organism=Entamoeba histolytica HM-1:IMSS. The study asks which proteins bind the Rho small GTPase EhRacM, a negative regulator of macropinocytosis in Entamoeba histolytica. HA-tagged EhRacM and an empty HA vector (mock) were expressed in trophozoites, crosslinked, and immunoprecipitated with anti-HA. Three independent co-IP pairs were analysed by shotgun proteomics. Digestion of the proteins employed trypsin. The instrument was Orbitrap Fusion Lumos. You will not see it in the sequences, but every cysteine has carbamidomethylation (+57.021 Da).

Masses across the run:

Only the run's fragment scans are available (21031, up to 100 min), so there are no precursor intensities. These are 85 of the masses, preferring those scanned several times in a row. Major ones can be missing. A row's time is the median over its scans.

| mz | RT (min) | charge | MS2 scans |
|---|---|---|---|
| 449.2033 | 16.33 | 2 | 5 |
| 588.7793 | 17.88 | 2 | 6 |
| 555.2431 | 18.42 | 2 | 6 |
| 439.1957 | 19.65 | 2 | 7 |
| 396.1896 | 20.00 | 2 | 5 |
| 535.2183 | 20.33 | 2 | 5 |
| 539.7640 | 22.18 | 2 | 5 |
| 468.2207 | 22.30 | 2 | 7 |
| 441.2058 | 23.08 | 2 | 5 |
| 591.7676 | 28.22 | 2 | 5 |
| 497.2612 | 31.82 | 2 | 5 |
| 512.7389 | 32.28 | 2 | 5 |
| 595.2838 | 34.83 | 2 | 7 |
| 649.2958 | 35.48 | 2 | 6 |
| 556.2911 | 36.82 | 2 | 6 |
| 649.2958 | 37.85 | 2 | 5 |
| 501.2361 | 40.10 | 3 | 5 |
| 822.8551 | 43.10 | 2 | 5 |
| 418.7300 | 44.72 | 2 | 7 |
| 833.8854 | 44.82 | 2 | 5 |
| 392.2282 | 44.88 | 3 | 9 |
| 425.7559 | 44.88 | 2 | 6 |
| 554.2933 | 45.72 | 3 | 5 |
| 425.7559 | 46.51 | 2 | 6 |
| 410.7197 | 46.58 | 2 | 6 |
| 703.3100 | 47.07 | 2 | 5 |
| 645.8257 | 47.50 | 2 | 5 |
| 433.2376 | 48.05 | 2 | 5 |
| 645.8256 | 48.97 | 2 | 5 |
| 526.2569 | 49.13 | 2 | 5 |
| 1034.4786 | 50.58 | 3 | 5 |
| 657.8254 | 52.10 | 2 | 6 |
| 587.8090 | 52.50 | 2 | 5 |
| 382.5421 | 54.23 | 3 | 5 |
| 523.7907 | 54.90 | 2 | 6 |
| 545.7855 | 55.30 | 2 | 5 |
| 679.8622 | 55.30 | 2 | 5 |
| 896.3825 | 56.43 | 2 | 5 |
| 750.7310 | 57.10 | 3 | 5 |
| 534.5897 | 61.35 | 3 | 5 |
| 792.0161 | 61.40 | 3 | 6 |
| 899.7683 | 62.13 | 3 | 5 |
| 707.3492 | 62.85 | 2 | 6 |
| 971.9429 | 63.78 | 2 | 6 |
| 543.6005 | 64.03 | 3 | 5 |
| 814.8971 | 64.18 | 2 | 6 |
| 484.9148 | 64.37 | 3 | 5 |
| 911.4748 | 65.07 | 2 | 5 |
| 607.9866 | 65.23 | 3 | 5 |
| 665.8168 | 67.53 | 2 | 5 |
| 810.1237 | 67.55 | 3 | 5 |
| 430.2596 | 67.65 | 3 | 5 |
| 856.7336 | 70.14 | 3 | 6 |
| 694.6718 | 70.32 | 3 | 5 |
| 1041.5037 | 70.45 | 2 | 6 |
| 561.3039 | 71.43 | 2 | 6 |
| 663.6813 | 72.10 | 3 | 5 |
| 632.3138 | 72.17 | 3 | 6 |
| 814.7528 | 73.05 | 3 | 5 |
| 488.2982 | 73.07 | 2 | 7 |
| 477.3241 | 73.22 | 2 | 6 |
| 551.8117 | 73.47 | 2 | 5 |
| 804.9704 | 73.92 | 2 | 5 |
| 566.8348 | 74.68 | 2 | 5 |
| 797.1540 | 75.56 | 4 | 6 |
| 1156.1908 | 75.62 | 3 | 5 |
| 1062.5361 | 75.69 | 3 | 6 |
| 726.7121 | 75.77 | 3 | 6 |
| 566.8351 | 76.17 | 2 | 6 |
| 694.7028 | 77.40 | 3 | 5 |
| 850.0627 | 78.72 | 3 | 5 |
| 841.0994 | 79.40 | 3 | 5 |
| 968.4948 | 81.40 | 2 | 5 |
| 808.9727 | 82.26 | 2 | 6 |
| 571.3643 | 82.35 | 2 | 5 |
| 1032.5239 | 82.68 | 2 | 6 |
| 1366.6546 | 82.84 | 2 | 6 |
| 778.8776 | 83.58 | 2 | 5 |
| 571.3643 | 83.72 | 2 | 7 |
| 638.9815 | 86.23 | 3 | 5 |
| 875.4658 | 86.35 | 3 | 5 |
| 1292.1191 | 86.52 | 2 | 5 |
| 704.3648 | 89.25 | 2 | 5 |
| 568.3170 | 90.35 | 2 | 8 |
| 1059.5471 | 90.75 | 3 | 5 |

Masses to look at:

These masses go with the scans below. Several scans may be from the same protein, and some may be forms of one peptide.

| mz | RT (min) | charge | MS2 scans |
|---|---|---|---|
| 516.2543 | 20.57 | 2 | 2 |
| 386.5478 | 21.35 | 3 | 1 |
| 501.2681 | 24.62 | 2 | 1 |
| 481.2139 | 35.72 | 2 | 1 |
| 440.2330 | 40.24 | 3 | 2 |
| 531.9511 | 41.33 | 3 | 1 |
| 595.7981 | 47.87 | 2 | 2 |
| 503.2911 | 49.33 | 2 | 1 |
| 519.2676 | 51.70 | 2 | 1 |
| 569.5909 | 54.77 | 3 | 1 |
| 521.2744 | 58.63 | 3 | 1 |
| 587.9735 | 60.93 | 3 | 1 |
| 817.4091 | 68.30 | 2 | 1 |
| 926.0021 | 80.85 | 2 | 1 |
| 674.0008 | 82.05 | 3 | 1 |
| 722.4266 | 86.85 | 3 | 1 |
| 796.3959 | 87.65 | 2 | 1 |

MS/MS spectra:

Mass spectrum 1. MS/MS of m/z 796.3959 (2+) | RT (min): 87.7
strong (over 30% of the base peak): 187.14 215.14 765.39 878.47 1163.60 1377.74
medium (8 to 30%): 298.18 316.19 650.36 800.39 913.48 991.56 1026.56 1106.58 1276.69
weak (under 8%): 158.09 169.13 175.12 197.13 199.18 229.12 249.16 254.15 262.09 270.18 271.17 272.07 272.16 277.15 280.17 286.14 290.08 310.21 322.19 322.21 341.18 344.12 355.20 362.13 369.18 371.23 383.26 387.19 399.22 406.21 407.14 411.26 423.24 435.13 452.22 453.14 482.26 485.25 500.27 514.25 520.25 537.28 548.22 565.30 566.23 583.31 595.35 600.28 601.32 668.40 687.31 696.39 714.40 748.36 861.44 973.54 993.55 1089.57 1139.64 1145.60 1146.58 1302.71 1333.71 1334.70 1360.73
Likeliest peptide: ECYLILLSDFYR
Match confidence: 0.90
From: Cleavage and polyadenylation specificity factor subunit, putative (EHI_106110, C4M386)
What each peak is: 158.09 -> y1-NH3; 175.12 -> y1; 262.09 -> a2; 272.07 -> b2-H2O; 290.08 -> b2; 435.13 -> b3-H2O; 453.14 -> b3; 485.25 -> y3; 548.22 -> b4-H2O; 566.23 -> b4; 600.28 -> y4; 687.31 -> y5; 800.39 -> y6; 913.48 -> y7; 1026.56 -> y8; 1139.64 -> y9; 1302.71 -> y10
Probable second peptide in the scan: TLTIGDLIDLNTFR, 2+, precursor 796.44. Ions: 215.14 -> b2; 316.19 -> b3; 322.19 -> y2; 423.24 -> y3; 537.28 -> y4; 601.32 -> b6; 650.36 -> y5; 714.40 -> b7; 765.39 -> y6; 878.47 -> y7; 991.56 -> y8; 1106.58 -> y9; 1163.60 -> y10; 1276.69 -> y11; 1377.74 -> y12

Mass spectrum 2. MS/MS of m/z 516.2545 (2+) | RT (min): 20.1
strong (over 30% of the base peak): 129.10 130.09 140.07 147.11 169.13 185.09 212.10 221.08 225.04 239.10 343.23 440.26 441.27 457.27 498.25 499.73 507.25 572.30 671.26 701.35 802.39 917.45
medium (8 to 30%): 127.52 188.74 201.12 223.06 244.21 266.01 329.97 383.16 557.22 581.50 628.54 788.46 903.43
Likeliest peptide: QTTEDNPVK
Match confidence: 0.99
From: Cleavage and polyadenylation specificity factor subunit, putative (EHI_106110, C4M386)
What each peak is: 129.10 -> y1-H2O; 130.09 -> y1-NH3; 147.11 -> y1; 212.10 -> b2-H2O; 343.23 -> y3; 457.27 -> y4; 507.25 -> parent-H2O^2+; 557.22 -> b5-H2O; 572.30 -> y5; 671.26 -> b6-H2O; 701.35 -> y6; 802.39 -> y7

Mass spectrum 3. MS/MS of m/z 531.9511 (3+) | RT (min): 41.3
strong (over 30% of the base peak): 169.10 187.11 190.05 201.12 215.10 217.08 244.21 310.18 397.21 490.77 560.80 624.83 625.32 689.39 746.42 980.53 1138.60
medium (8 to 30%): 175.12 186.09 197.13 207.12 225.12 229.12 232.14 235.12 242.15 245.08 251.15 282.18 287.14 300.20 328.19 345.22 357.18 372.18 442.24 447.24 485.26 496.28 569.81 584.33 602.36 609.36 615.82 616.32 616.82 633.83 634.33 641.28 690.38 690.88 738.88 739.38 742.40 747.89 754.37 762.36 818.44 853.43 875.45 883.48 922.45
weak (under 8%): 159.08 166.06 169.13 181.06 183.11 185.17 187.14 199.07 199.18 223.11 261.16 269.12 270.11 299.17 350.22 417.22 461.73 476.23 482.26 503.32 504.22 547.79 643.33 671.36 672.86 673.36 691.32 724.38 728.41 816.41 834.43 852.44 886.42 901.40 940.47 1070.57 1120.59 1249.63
Likeliest peptide: VDIQGTPHHLVSYK
Match confidence: 0.99
From: Cleavage and polyadenylation specificity factor subunit, putative (EHI_106110, C4M386)
What each peak is: 159.08 -> internal GT; 186.09 -> internal QG; 187.11 -> a2; 201.12 -> internal DI-CO; 207.12 -> internal PH-CO; 215.10 -> b2; 229.12 -> internal DI; 235.12 -> internal PH; 242.15 -> internal IQ; 251.15 -> internal HL; 269.12 -> internal QGT-H2O; 287.14 -> internal QGT; 299.17 -> internal IQG; 310.18 -> y2; 328.19 -> b3; 350.22 -> internal HLV; 357.18 -> internal DIQ; 372.18 -> internal PHH; 397.21 -> y3; 442.24 -> y7^2+; 485.26 -> internal PHHL; 490.77 -> y8^2+; 496.28 -> y4; 560.80 -> y10-H2O^2+; 569.81 -> y10^2+; 584.33 -> internal PHHLV; 609.36 -> y5; 624.83 -> y11-H2O^2+; 625.32 -> y11-NH3^2+; 633.83 -> y11^2+; 634.33 -> y11^2+ isotope; 671.36 -> internal PHHLVS; 728.41 -> y6-H2O; 738.88 -> y13-H2O^2+; 739.38 -> y13-NH3^2+; 746.42 -> y6; 747.89 -> y13^2+; 883.48 -> y7; 980.53 -> y8; 1120.59 -> y10-H2O; 1138.60 -> y10; 1249.63 -> y11-NH3

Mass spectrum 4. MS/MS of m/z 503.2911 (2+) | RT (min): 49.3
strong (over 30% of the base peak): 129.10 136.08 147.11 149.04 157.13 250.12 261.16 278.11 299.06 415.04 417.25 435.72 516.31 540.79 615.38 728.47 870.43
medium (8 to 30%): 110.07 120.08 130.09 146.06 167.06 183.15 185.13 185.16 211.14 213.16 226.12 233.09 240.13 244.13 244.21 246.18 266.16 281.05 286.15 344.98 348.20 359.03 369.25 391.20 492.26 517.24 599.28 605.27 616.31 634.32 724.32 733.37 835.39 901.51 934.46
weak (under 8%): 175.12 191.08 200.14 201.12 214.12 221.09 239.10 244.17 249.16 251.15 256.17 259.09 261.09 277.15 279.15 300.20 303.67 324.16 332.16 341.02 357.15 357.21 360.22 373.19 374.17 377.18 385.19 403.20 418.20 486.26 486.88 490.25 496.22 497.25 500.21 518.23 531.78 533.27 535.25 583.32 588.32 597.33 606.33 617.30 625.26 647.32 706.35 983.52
Likeliest peptide: NYLVVGVNK
Match confidence: 0.99
From: Cleavage and polyadenylation specificity factor subunit, putative (EHI_106110, C4M386)
What each peak is: 129.10 -> y1-H2O; 130.09 -> y1-NH3; 136.08 -> immonium Y; 147.11 -> y1; 244.13 -> y2-NH3; 250.12 -> a2; 256.17 -> internal VVG; 261.09 -> b2-NH3; 261.16 -> y2; 278.11 -> b2; 360.22 -> y3; 369.25 -> internal LVVG; 373.19 -> b3-H2O; 374.17 -> b3-NH3; 391.20 -> b3; 417.25 -> y4; 516.31 -> y5; 615.38 -> y6; 728.47 -> y7

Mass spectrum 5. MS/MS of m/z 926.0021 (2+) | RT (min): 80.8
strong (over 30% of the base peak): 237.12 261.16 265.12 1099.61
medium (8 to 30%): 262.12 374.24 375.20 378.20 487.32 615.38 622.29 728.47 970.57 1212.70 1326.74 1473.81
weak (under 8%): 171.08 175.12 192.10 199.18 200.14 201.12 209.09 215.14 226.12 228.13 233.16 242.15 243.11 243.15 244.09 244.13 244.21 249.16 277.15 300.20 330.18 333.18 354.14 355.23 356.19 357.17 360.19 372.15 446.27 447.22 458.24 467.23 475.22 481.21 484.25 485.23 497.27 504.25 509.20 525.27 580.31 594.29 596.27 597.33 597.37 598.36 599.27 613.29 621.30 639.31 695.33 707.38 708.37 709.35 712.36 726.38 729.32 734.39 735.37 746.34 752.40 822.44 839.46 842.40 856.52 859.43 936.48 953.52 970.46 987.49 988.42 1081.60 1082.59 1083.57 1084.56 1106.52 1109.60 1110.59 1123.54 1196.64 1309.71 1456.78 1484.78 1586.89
Likeliest peptide: TYIFNIENQIQLINK
Match confidence: 0.99
From: Cleavage and polyadenylation specificity factor subunit, putative (EHI_106110, C4M386)
What each peak is: 200.14 -> internal NI-CO; 228.13 -> internal NI; 237.12 -> a2; 242.15 -> internal QI; 243.11 -> internal NQ; 243.15 -> y2-H2O; 244.09 -> internal EN; 244.13 -> y2-NH3; 249.16 -> internal YI-CO; 261.16 -> y2; 262.12 -> internal FN; 265.12 -> b2; 277.15 -> internal YI; 354.14 -> internal ENQ-H2O; 355.23 -> internal IQL; 356.19 -> internal NQI; 357.17 -> internal NIE; 360.19 -> b3-H2O; 372.15 -> internal ENQ; 374.24 -> y3; 375.20 -> internal IFN; 378.20 -> b3; 484.25 -> internal NQIQ; 485.23 -> internal IENQ; 487.32 -> y4; 497.27 -> a4; 504.25 -> internal FNIE; 525.27 -> b4; 598.36 -> y5-NH3; 615.38 -> y5; 621.30 -> b5-H2O; 622.29 -> b5-NH3; 639.31 -> b5; 728.47 -> y6; 734.39 -> b6-H2O; 735.37 -> b6-NH3; 752.40 -> b6; 856.52 -> y7; 970.57 -> y8; 1081.60 -> y9-H2O; 1082.59 -> y9-NH3; 1099.61 -> y9; 1106.52 -> b9-NH3; 1123.54 -> b9; 1212.70 -> y10; 1309.71 -> y11-NH3; 1326.74 -> y11; 1456.78 -> y12-NH3; 1473.81 -> y12; 1586.89 -> y13

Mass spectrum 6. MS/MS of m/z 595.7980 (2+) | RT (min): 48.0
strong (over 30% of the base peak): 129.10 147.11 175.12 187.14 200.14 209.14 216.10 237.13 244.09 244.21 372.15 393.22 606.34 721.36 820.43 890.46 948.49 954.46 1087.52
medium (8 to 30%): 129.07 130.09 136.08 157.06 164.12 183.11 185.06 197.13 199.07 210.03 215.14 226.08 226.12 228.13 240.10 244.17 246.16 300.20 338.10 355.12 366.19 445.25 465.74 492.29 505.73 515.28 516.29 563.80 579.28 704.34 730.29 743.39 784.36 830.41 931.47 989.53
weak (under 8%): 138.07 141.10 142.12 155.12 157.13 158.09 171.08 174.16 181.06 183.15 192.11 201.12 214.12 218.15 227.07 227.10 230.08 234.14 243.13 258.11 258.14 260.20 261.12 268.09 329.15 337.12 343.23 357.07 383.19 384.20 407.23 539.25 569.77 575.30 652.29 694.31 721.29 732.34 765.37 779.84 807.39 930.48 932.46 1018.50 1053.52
Likeliest peptide: HVFLDGDM[Oxidation]LK
Match confidence: 0.99
From: Cleavage and polyadenylation specificity factor subunit, putative (EHI_106110, C4M386)
What each peak is: 129.10 -> y1-H2O; 130.09 -> y1-NH3; 147.11 -> y1; 209.14 -> a2; 237.13 -> b2; 260.20 -> y2; 343.23 -> y3-CH4SO; 366.19 -> b3-H2O; 384.20 -> b3; 407.23 -> y3; 515.28 -> y5-CH4SO; 563.80 -> parent-CH4SO^2+; 579.28 -> y5; 694.31 -> y6; 743.39 -> y7-CH4SO; 784.36 -> b7; 807.39 -> y7; 890.46 -> y8-CH4SO; 954.46 -> y8; 989.53 -> y9-CH4SO; 1053.52 -> y9

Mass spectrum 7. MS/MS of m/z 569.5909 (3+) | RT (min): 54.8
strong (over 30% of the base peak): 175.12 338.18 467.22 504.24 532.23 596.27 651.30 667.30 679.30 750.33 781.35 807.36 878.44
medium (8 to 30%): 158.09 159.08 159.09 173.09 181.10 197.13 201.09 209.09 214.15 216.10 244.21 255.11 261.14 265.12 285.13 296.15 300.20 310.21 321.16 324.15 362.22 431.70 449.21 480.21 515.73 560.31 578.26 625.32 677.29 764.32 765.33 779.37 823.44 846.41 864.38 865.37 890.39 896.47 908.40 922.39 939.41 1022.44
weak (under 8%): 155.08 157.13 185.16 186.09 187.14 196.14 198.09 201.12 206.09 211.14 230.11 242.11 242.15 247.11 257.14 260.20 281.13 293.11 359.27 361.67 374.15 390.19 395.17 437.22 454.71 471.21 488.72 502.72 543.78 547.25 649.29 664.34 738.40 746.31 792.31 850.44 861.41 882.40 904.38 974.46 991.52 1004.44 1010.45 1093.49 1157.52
Likeliest peptide: EPWHFAGTNAEEYR
Match confidence: 0.99
From: Cleavage and polyadenylation specificity factor subunit, putative (EHI_106110, C4M386)
What each peak is: 158.09 -> y1-NH3; 159.08 -> internal GT; 159.09 -> immonium W; 173.09 -> internal AE-CO; 175.12 -> y1; 186.09 -> internal NA; 198.09 -> internal TN-H2O; 201.09 -> internal AE; 209.09 -> b2-H2O; 216.10 -> internal TN; 230.11 -> internal AGT; 257.14 -> internal HF-CO; 265.12 -> internal EY-CO; 285.13 -> internal HF; 293.11 -> internal EY; 296.15 -> internal WH-CO; 321.16 -> y2-NH3; 324.15 -> internal WH; 338.18 -> y2; 395.17 -> b3-H2O; 449.21 -> y3-H2O; 454.71 -> b8-H2O^2+; 467.22 -> y3; 471.21 -> internal WHF; 532.23 -> b4-H2O; 547.25 -> b10-H2O^2+; 578.26 -> y4-H2O; 596.27 -> y4; 649.29 -> y5-H2O; 667.30 -> y5; 679.30 -> b5-H2O; 750.33 -> b6-H2O; 764.32 -> y6-NH3; 781.35 -> y6; 807.36 -> b7-H2O; 864.38 -> y7-H2O; 865.37 -> y7-NH3; 882.40 -> y7; 908.40 -> b8-H2O; 922.39 -> y8-NH3; 939.41 -> y8; 1010.45 -> y9; 1022.44 -> b9-H2O; 1093.49 -> b10-H2O; 1157.52 -> y10

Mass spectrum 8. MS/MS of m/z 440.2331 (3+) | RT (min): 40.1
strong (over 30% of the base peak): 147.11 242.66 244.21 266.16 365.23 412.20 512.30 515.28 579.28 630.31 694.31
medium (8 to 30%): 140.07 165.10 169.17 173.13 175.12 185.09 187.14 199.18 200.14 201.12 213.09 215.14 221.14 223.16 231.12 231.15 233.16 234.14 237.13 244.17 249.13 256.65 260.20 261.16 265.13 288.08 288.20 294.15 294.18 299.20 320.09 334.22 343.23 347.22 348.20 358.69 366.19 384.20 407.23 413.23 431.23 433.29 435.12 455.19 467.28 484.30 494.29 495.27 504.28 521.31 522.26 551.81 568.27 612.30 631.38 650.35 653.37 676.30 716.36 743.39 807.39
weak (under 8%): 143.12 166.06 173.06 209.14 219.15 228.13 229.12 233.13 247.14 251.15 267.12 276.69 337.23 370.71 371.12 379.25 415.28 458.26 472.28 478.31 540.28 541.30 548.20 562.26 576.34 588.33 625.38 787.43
Compared with scan 6, the neutral mass is about 128.10 Da heavier. Shared peaks include that scan's y1, y2, y3, y5, y6 and y7. Moved by the same mass: scan 6's b2 to 365.23 (b3 here), b3 to 512.30 (b4 here).
Likeliest peptide: KHVFLDGDM[Oxidation]LK
Match confidence: 0.99
From: Cleavage and polyadenylation specificity factor subunit, putative (EHI_106110, C4M386)
What each peak is: 147.11 -> y1; 249.13 -> b2-NH3; 256.65 -> b4^2+; 260.20 -> y2; 266.16 -> b2; 288.08 -> internal DGD; 320.09 -> internal GDM[Oxidation]; 337.23 -> a3; 343.23 -> y3-CH4SO; 347.22 -> b3-H2O; 348.20 -> b3-NH3; 365.23 -> b3; 370.71 -> b6^2+; 384.20 -> internal HVF; 407.23 -> y3; 435.12 -> internal DGDM[Oxidation]; 458.26 -> y4-CH4SO; 484.30 -> a4; 494.29 -> b4-H2O; 495.27 -> b4-NH3; 512.30 -> b4; 515.28 -> y5-CH4SO; 522.26 -> y4; 562.26 -> y5-NH3; 579.28 -> y5; 625.38 -> b5; 630.31 -> y6-CH4SO; 676.30 -> y6-H2O; 694.31 -> y6; 743.39 -> y7-CH4SO; 807.39 -> y7

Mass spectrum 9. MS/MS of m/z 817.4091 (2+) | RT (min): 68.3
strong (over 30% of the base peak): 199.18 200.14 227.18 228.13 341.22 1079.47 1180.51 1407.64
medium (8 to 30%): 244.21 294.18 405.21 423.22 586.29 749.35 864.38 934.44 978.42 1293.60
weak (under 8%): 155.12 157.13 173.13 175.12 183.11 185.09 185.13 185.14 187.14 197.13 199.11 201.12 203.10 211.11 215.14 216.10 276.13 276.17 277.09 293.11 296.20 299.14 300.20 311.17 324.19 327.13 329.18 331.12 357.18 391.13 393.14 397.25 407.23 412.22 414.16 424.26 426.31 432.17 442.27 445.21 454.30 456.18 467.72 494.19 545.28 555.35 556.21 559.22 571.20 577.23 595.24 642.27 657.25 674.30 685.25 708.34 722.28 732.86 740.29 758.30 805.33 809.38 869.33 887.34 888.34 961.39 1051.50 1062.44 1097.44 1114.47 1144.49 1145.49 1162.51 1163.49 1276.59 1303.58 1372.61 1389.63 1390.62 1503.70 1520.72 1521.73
Likeliest peptide: IINLTTNDYYEFK
Match confidence: 0.99
From: Cleavage and polyadenylation specificity factor subunit, putative (EHI_106110, C4M386)
What each peak is: 185.09 -> internal TT-H2O; 187.14 -> internal LT-CO; 197.13 -> internal LT-H2O; 199.18 -> a2; 200.14 -> internal IN-CO; 203.10 -> internal TT; 215.14 -> internal LT; 216.10 -> internal TN; 227.18 -> b2; 228.13 -> internal IN; 276.17 -> y2-H2O; 293.11 -> internal YE; 294.18 -> y2; 299.14 -> internal YY-CO; 311.17 -> internal NLT-H2O; 324.19 -> b3-NH3; 327.13 -> internal YY; 329.18 -> internal NLT; 331.12 -> internal TND; 341.22 -> b3; 393.14 -> internal NDY; 405.21 -> y3-H2O; 423.22 -> y3; 426.31 -> a4; 432.17 -> internal TTND; 442.27 -> internal INLT; 454.30 -> b4; 456.18 -> internal YYE; 494.19 -> internal TNDY; 555.35 -> b5; 556.21 -> internal NDYY; 571.20 -> internal DYYE; 586.29 -> y4; 749.35 -> y5; 864.38 -> y6; 961.39 -> y7-NH3; 978.42 -> y7; 1062.44 -> y8-NH3; 1079.47 -> y8; 1162.51 -> y9-H2O; 1163.49 -> y9-NH3; 1180.51 -> y9; 1293.60 -> y10; 1389.63 -> y11-H2O; 1390.62 -> y11-NH3; 1407.64 -> y11; 1503.70 -> y12-NH3; 1520.72 -> y12; 1521.73 -> y12 isotope

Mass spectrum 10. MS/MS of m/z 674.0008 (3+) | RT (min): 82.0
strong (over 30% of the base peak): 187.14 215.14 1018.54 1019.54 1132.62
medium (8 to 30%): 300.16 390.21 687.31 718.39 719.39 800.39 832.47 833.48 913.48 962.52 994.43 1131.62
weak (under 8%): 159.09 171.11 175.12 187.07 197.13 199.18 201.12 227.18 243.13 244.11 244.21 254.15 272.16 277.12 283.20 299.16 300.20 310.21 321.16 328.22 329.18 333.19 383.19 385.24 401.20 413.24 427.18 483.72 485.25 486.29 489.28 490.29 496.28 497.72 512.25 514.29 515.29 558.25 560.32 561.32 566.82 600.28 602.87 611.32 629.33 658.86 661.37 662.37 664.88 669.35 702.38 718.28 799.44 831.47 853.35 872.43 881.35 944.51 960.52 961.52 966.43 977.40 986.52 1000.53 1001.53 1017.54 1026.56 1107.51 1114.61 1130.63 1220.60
Against scan 1, the neutral mass is about 428.20 Da heavier. Shared peaks include scan 1's y1, y3, y4, y5, y6, y7 and y8. Shifted by that mass: scan 1's b2 to 718.28 (b6 here), b3 to 881.35 (b7 here), b4 to 994.43 (b8 here).
Likeliest peptide: GNEKECYLILLSDFYR
Match confidence: 0.98
From: Cleavage and polyadenylation specificity factor subunit, putative (EHI_106110, C4M386)
What each peak is: 175.12 -> y1; 321.16 -> y2-NH3; 485.25 -> y3; 497.72 -> b8^2+; 558.25 -> b5; 561.32 -> y9-H2O^2+; 600.28 -> y4; 687.31 -> y5; 718.28 -> b6; 800.39 -> y6; 853.35 -> a7; 881.35 -> b7; 913.48 -> y7; 966.43 -> a8; 977.40 -> b8-NH3; 994.43 -> b8; 1026.56 -> y8; 1107.51 -> b9; 1220.60 -> b10
Probable second peptide in the scan: TLLGELGTAVGWK, 2+, precursor 672.88. Ions: 215.14 -> b2; 328.22 -> b3; 333.19 -> y2; 385.24 -> b4; 390.21 -> y3; 489.28 -> y4; 514.29 -> b5; 560.32 -> y5; 661.37 -> y6; 718.39 -> y7; 831.47 -> y8; 960.52 -> y9; 1017.54 -> y10

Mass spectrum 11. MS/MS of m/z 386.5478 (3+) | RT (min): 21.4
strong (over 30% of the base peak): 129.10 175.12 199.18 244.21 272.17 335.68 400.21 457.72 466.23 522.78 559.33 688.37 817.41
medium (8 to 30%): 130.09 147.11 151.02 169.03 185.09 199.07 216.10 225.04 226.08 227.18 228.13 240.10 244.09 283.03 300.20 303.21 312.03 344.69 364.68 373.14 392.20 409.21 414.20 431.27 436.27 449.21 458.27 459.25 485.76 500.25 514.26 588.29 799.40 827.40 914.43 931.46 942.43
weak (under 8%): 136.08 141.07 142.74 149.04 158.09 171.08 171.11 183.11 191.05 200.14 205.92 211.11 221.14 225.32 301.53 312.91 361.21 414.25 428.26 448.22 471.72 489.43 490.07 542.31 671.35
Likeliest peptide: LLNEEQQKR
Match confidence: 0.99
From: Cleavage and polyadenylation specificity factor subunit, putative (EHI_106110, C4M386)
What each peak is: 158.09 -> y1-NH3; 175.12 -> y1; 199.18 -> a2; 200.14 -> internal LN-CO; 216.10 -> internal NE-CO; 226.08 -> internal NE-H2O; 227.18 -> b2; 228.13 -> internal LN; 244.09 -> internal NE; 303.21 -> y2; 335.68 -> y5-H2O^2+; 344.69 -> y5^2+; 373.14 -> internal NEE; 400.21 -> y6-H2O^2+; 409.21 -> y6^2+; 414.25 -> y3-NH3; 431.27 -> y3; 457.72 -> y7-NH3^2+; 466.23 -> y7^2+; 514.26 -> y8-NH3^2+; 522.78 -> y8^2+; 542.31 -> y4-NH3; 559.33 -> y4; 671.35 -> y5-NH3; 688.37 -> y5; 799.40 -> y6-H2O; 817.41 -> y6; 914.43 -> y7-NH3; 931.46 -> y7

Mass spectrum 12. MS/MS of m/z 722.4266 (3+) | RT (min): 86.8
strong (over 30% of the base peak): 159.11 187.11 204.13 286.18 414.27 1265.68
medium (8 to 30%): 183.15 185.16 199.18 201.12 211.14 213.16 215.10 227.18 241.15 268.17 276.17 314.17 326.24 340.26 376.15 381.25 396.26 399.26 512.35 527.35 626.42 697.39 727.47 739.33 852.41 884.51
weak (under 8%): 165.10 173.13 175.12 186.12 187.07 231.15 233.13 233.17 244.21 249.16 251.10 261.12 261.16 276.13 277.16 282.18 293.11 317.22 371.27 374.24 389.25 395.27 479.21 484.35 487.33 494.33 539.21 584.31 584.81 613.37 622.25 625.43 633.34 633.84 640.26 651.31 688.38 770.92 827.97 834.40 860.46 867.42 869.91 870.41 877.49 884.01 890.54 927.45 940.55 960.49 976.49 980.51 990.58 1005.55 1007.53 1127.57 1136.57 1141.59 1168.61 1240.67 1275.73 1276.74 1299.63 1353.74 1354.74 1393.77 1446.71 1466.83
Likeliest peptide: SVVLLLFKPYDYTVIPLGK
Match confidence: 0.99
From: Cleavage and polyadenylation specificity factor subunit, putative (EHI_106110, C4M386)
What each peak is: 159.11 -> y3^2+; 173.13 -> internal TV-CO; 183.15 -> internal IP-CO; 185.16 -> internal VL-CO; 186.12 -> y2-H2O; 187.11 -> b2; 199.18 -> internal LL-CO; 201.12 -> internal TV; 204.13 -> y2; 211.14 -> internal IP; 213.16 -> internal VL; 227.18 -> internal LL; 233.13 -> internal PY-CO; 233.17 -> internal LF-CO; 261.12 -> internal PY; 261.16 -> internal LF; 268.17 -> b3-H2O; 276.17 -> internal FK; 286.18 -> b3; 317.22 -> y3; 326.24 -> internal VLL; 340.26 -> internal LLL; 371.27 -> a4; 374.24 -> internal LLF; 376.15 -> internal PYD; 381.25 -> b4-H2O; 389.25 -> internal LFK; 396.26 -> y4-H2O; 399.26 -> b4; 414.27 -> y4; 479.21 -> internal DYTV; 484.35 -> a5; 487.33 -> internal LLLF; 494.33 -> b5-H2O; 512.35 -> b5; 527.35 -> y5; 539.21 -> internal PYDY; 625.43 -> b6; 626.42 -> y6; 633.34 -> y11^2+; 633.84 -> y11^2+ isotope; 640.26 -> internal PYDYT; 688.38 -> y12-H2O^2+; 697.39 -> y12^2+; 727.47 -> y7; 739.33 -> internal PYDYTV; 770.92 -> y13^2+; 884.01 -> y15^2+; 890.54 -> y8; 940.55 -> y16^2+; 1005.55 -> y9; 1265.68 -> y11; 1275.73 -> b11; 1276.74 -> b11 isotope; 1393.77 -> y12

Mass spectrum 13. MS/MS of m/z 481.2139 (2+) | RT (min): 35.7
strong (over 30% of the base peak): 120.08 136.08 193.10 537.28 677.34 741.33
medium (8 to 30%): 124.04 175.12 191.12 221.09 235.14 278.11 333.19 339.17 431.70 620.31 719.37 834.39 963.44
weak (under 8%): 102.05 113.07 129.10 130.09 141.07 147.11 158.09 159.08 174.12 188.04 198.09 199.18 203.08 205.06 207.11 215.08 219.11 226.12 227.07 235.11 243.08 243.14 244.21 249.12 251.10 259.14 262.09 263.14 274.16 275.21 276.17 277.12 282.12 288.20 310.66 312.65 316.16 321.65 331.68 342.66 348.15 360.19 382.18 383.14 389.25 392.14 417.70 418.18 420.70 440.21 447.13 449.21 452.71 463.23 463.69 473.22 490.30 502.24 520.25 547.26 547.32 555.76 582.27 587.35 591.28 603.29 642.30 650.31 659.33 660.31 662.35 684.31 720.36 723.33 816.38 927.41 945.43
Likeliest peptide: GYGM[Oxidation]GFGTR
Match confidence: 0.99
From: Cleavage and polyadenylation specificity factor subunit, putative (EHI_106110, C4M386)
What each peak is: 120.08 -> immonium F; 136.08 -> immonium Y; 141.07 -> internal GT-H2O; 158.09 -> y1-NH3; 159.08 -> internal GT; 175.12 -> y1; 193.10 -> a2; 203.08 -> b2-H2O; 205.06 -> internal GM[Oxidation]; 221.09 -> b2; 259.14 -> y2-NH3; 262.09 -> internal GM[Oxidation]G; 276.17 -> y2; 278.11 -> b3; 310.66 -> y6-CH4SO^2+; 316.16 -> y3-NH3; 333.19 -> y3; 342.66 -> y6^2+; 420.70 -> y8-CH4SO^2+; 449.21 -> parent-CH4SO^2+; 452.71 -> y8^2+; 463.23 -> y4-NH3; 520.25 -> y5-NH3; 537.28 -> y5; 620.31 -> y6-CH4SO; 677.34 -> y7-CH4SO; 684.31 -> y6; 723.33 -> y7-H2O; 741.33 -> y7
Probable second peptide in the scan: VYAFEDGDGTNKK, 3+, precursor 481.90. Ions: 147.11 -> y1; 263.14 -> b2; 275.21 -> y2; 389.25 -> y3; 490.30 -> y4; 547.32 -> y5; 662.35 -> y6; 719.37 -> y7; 834.39 -> y8; 963.44 -> y9

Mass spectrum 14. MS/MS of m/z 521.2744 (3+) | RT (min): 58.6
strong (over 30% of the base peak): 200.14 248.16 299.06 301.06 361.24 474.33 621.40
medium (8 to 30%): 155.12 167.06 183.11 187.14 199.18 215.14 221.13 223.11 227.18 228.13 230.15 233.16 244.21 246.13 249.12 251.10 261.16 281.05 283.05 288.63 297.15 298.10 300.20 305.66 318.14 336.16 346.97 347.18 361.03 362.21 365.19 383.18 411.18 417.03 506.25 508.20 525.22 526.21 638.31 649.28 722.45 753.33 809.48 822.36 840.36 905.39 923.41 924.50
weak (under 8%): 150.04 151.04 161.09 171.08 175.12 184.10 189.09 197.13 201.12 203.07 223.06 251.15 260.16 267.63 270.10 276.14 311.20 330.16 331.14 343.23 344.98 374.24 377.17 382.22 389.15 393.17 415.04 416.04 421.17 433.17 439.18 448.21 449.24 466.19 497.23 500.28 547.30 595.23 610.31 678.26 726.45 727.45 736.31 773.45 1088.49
Likeliest peptide: NIHCIDSTFIITK
Match confidence: 0.99
From: Cleavage and polyadenylation specificity factor subunit, putative (EHI_106110, C4M386)
What each peak is: 161.09 -> internal ST-CO; 171.08 -> internal ST-H2O; 187.14 -> internal IT-CO; 189.09 -> internal ST; 197.13 -> internal IT-H2O; 199.18 -> internal II-CO; 200.14 -> a2; 203.07 -> internal DS; 215.14 -> internal IT; 221.13 -> internal TF-CO; 227.18 -> internal II; 228.13 -> b2; 230.15 -> y2-H2O; 233.16 -> internal FI-CO; 248.16 -> y2; 249.12 -> internal TF; 251.15 -> internal IH; 261.16 -> internal FI; 270.10 -> internal HC-CO; 298.10 -> internal HC; 311.20 -> y5^2+; 318.14 -> internal STF-H2O; 336.16 -> internal STF; 343.23 -> y3-H2O; 347.18 -> b3-H2O; 361.24 -> y3; 362.21 -> internal TFI; 365.19 -> b3; 374.24 -> internal FII; 377.17 -> b6^2+; 389.15 -> internal CID; 411.18 -> internal IHC; 449.24 -> internal STFI; 474.33 -> y4; 497.23 -> a4; 508.20 -> b4-NH3; 525.22 -> b4; 526.21 -> internal HCID; 610.31 -> a5; 621.40 -> y5; 638.31 -> b5; 722.45 -> y6; 736.31 -> b6-NH3; 753.33 -> b6; 809.48 -> y7; 822.36 -> b7-H2O; 840.36 -> b7; 923.41 -> b8-H2O; 924.50 -> y8; 1088.49 -> b9

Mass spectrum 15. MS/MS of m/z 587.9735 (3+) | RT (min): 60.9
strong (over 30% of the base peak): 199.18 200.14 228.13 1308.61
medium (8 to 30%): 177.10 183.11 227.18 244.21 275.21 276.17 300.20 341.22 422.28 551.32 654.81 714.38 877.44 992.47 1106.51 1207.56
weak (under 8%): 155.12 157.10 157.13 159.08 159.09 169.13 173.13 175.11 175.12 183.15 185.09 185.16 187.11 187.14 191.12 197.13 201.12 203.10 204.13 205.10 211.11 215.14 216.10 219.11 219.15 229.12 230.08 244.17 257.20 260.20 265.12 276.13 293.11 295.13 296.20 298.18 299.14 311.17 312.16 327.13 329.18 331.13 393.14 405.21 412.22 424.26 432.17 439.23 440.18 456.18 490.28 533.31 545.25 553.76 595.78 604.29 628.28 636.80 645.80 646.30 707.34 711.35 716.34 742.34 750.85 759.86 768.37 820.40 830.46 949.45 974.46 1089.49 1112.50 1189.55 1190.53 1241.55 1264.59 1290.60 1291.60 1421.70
Compared with scan 9, the neutral mass is about 128.10 Da heavier. The peaks in common include scan 9's b2 and b3. Moved by the same mass: scan 9's y2 to 422.28 (y3 here), y3 to 551.32 (y4 here), y4 to 714.38 (y5 here), y5 to 877.44 (y6 here), y6 to 992.47 (y7 here).
Likeliest peptide: IINLTTNDYYEFKK
Match confidence: 0.99
From: Cleavage and polyadenylation specificity factor subunit, putative (EHI_106110, C4M386)
What each peak is: 175.11 -> internal TT-CO; 185.09 -> internal TT-H2O; 187.14 -> internal LT-CO; 197.13 -> internal LT-H2O; 199.18 -> a2; 200.14 -> internal IN-CO; 203.10 -> internal TT; 215.14 -> internal LT; 216.10 -> internal TN; 227.18 -> b2; 228.13 -> internal IN; 230.08 -> internal ND; 257.20 -> y2-H2O; 265.12 -> internal YE-CO; 275.21 -> y2; 276.17 -> internal FK; 293.11 -> internal YE; 299.14 -> internal YY-CO; 311.17 -> internal NLT-H2O; 327.13 -> internal YY; 329.18 -> internal NLT; 331.13 -> internal TND; 341.22 -> b3; 393.14 -> internal NDY; 405.21 -> internal EFK; 422.28 -> y3; 432.17 -> internal TTND; 439.23 -> y6^2+; 440.18 -> internal YEF; 456.18 -> internal YYE; 533.31 -> y4-H2O; 551.32 -> y4; 553.76 -> y8^2+; 595.78 -> y9-NH3^2+; 604.29 -> y9^2+; 645.80 -> y10-H2O^2+; 646.30 -> y10-NH3^2+; 654.81 -> y10^2+; 711.35 -> y11^2+; 714.38 -> y5; 759.86 -> y12-NH3^2+; 768.37 -> y12^2+; 877.44 -> y6; 974.46 -> y7-H2O; 992.47 -> y7; 1089.49 -> y8-NH3; 1106.51 -> y8; 1189.55 -> y9-H2O; 1190.53 -> y9-NH3; 1207.56 -> y9; 1290.60 -> y10-H2O; 1308.61 -> y10; 1421.70 -> y11

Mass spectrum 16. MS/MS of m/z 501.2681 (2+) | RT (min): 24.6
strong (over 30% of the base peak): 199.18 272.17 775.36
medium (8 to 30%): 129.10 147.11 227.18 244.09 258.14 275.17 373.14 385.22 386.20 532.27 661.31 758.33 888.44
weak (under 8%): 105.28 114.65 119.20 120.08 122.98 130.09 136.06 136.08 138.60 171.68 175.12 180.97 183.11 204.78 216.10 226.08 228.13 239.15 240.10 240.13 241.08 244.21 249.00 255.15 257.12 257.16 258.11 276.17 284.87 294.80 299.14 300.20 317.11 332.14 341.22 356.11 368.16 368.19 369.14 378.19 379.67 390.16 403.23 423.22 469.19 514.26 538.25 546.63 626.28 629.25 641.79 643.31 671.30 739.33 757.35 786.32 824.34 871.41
Relative to scan 11, this peptide measures about 156.10 Da lighter. The peaks in common include scan 11's b2. Moved by the same mass: scan 11's y2 to 147.11 (y1 here), y3 to 275.17 (y2 here), y4 to 403.23 (y3 here), y5 to 532.27 (y4 here), y6 to 661.31 (y5 here).
Likeliest peptide: LLNEEQQK
Match confidence: 0.99
From: Cleavage and polyadenylation specificity factor subunit, putative (EHI_106110, C4M386)
What each peak is: 129.10 -> y1-H2O; 130.09 -> y1-NH3; 147.11 -> y1; 199.18 -> a2; 216.10 -> internal NE-CO; 226.08 -> internal NE-H2O; 227.18 -> b2; 228.13 -> internal LN; 240.10 -> internal EQ-H2O; 244.09 -> internal NE; 257.12 -> internal QQ; 257.16 -> y2-H2O; 258.11 -> internal EQ; 258.14 -> y2-NH3; 275.17 -> y2; 341.22 -> b3; 373.14 -> internal NEE; 379.67 -> y6-NH3^2+; 385.22 -> y3-H2O; 386.20 -> y3-NH3; 403.23 -> y3; 514.26 -> y4-H2O; 532.27 -> y4; 643.31 -> y5-H2O; 661.31 -> y5; 757.35 -> y6-H2O; 758.33 -> y6-NH3; 775.36 -> y6; 871.41 -> y7-NH3; 888.44 -> y7

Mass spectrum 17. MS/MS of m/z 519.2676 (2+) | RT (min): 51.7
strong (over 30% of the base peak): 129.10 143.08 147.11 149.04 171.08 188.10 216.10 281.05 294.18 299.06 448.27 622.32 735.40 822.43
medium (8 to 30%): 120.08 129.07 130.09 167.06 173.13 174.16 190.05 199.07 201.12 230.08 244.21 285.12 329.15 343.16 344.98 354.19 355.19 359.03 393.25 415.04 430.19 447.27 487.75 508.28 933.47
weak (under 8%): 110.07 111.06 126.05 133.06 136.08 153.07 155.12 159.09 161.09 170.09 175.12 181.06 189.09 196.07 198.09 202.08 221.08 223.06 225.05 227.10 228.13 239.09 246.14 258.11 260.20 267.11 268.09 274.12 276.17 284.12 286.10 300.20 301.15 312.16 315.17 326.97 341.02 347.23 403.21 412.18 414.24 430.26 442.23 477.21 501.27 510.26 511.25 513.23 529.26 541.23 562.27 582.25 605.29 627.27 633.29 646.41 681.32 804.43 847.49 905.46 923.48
Likeliest peptide: NTSINDVFK
Match confidence: 0.99
From: Cleavage and polyadenylation specificity factor subunit, putative (EHI_106110, C4M386)
What each peak is: 120.08 -> immonium F; 129.10 -> y1-H2O; 130.09 -> y1-NH3; 147.11 -> y1; 188.10 -> a2; 198.09 -> b2-H2O; 199.07 -> b2-NH3; 216.10 -> b2; 276.17 -> y2-H2O; 285.12 -> b3-H2O; 286.10 -> b3-NH3; 294.18 -> y2; 315.17 -> internal SIN; 329.15 -> internal NDV; 343.16 -> internal IND; 393.25 -> y3; 430.19 -> internal SIND; 442.23 -> internal INDV; 508.28 -> y4; 510.26 -> parent-H2O^2+; 513.23 -> b5-NH3; 605.29 -> y5-NH3; 622.32 -> y5; 627.27 -> b6-H2O; 735.40 -> y6; 804.43 -> y7-H2O; 822.43 -> y7; 923.48 -> y8

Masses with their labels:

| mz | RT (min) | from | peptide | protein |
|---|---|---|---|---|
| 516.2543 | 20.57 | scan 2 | QTTEDNPVK | Cleavage and polyadenylation specificity factor subunit, putative (C4M386) |
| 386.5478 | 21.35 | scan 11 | LLNEEQQKR | Cleavage and polyadenylation specificity factor subunit, putative (C4M386) |
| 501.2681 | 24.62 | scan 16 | LLNEEQQK | Cleavage and polyadenylation specificity factor subunit, putative (C4M386) |
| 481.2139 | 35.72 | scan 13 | GYGM[Oxidation]GFGTR | Cleavage and polyadenylation specificity factor subunit, putative (C4M386) |
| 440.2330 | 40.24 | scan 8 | KHVFLDGDM[Oxidation]LK | Cleavage and polyadenylation specificity factor subunit, putative (C4M386) |
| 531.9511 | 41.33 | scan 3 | VDIQGTPHHLVSYK | Cleavage and polyadenylation specificity factor subunit, putative (C4M386) |
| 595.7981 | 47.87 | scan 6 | HVFLDGDM[Oxidation]LK | Cleavage and polyadenylation specificity factor subunit, putative (C4M386) |
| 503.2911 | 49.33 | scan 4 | NYLVVGVNK | Cleavage and polyadenylation specificity factor subunit, putative (C4M386) |
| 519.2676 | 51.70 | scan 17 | NTSINDVFK | Cleavage and polyadenylation specificity factor subunit, putative (C4M386) |
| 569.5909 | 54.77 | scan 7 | EPWHFAGTNAEEYR | Cleavage and polyadenylation specificity factor subunit, putative (C4M386) |
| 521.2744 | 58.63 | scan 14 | NIHCIDSTFIITK | Cleavage and polyadenylation specificity factor subunit, putative (C4M386) |
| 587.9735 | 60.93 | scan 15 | IINLTTNDYYEFKK | Cleavage and polyadenylation specificity factor subunit, putative (C4M386) |
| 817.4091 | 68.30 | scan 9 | IINLTTNDYYEFK | Cleavage and polyadenylation specificity factor subunit, putative (C4M386) |
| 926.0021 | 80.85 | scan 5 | TYIFNIENQIQLINK | Cleavage and polyadenylation specificity factor subunit, putative (C4M386) |
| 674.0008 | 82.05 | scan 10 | GNEKECYLILLSDFYR | Cleavage and polyadenylation specificity factor subunit, putative (C4M386) |
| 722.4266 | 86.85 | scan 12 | SVVLLLFKPYDYTVIPLGK | Cleavage and polyadenylation specificity factor subunit, putative (C4M386) |
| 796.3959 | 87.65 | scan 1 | ECYLILLSDFYR | Cleavage and polyadenylation specificity factor subunit, putative (C4M386) |

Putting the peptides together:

- Scans 1, 2, 3, 4, 5, 6, 7, 8, 9, 10, 11, 12, 13, 14, 15, 16 and 17: 17 peptides of Cleavage and polyadenylation specificity factor subunit, putative (EHI_106110, C4M386). These scans cover residues 739-752, 804-817, 837-854, 857-871, 934-968, 972-984, 1073-1086, 1090-1109, 1113-1121 and 1126-1134 of its 1150 residues.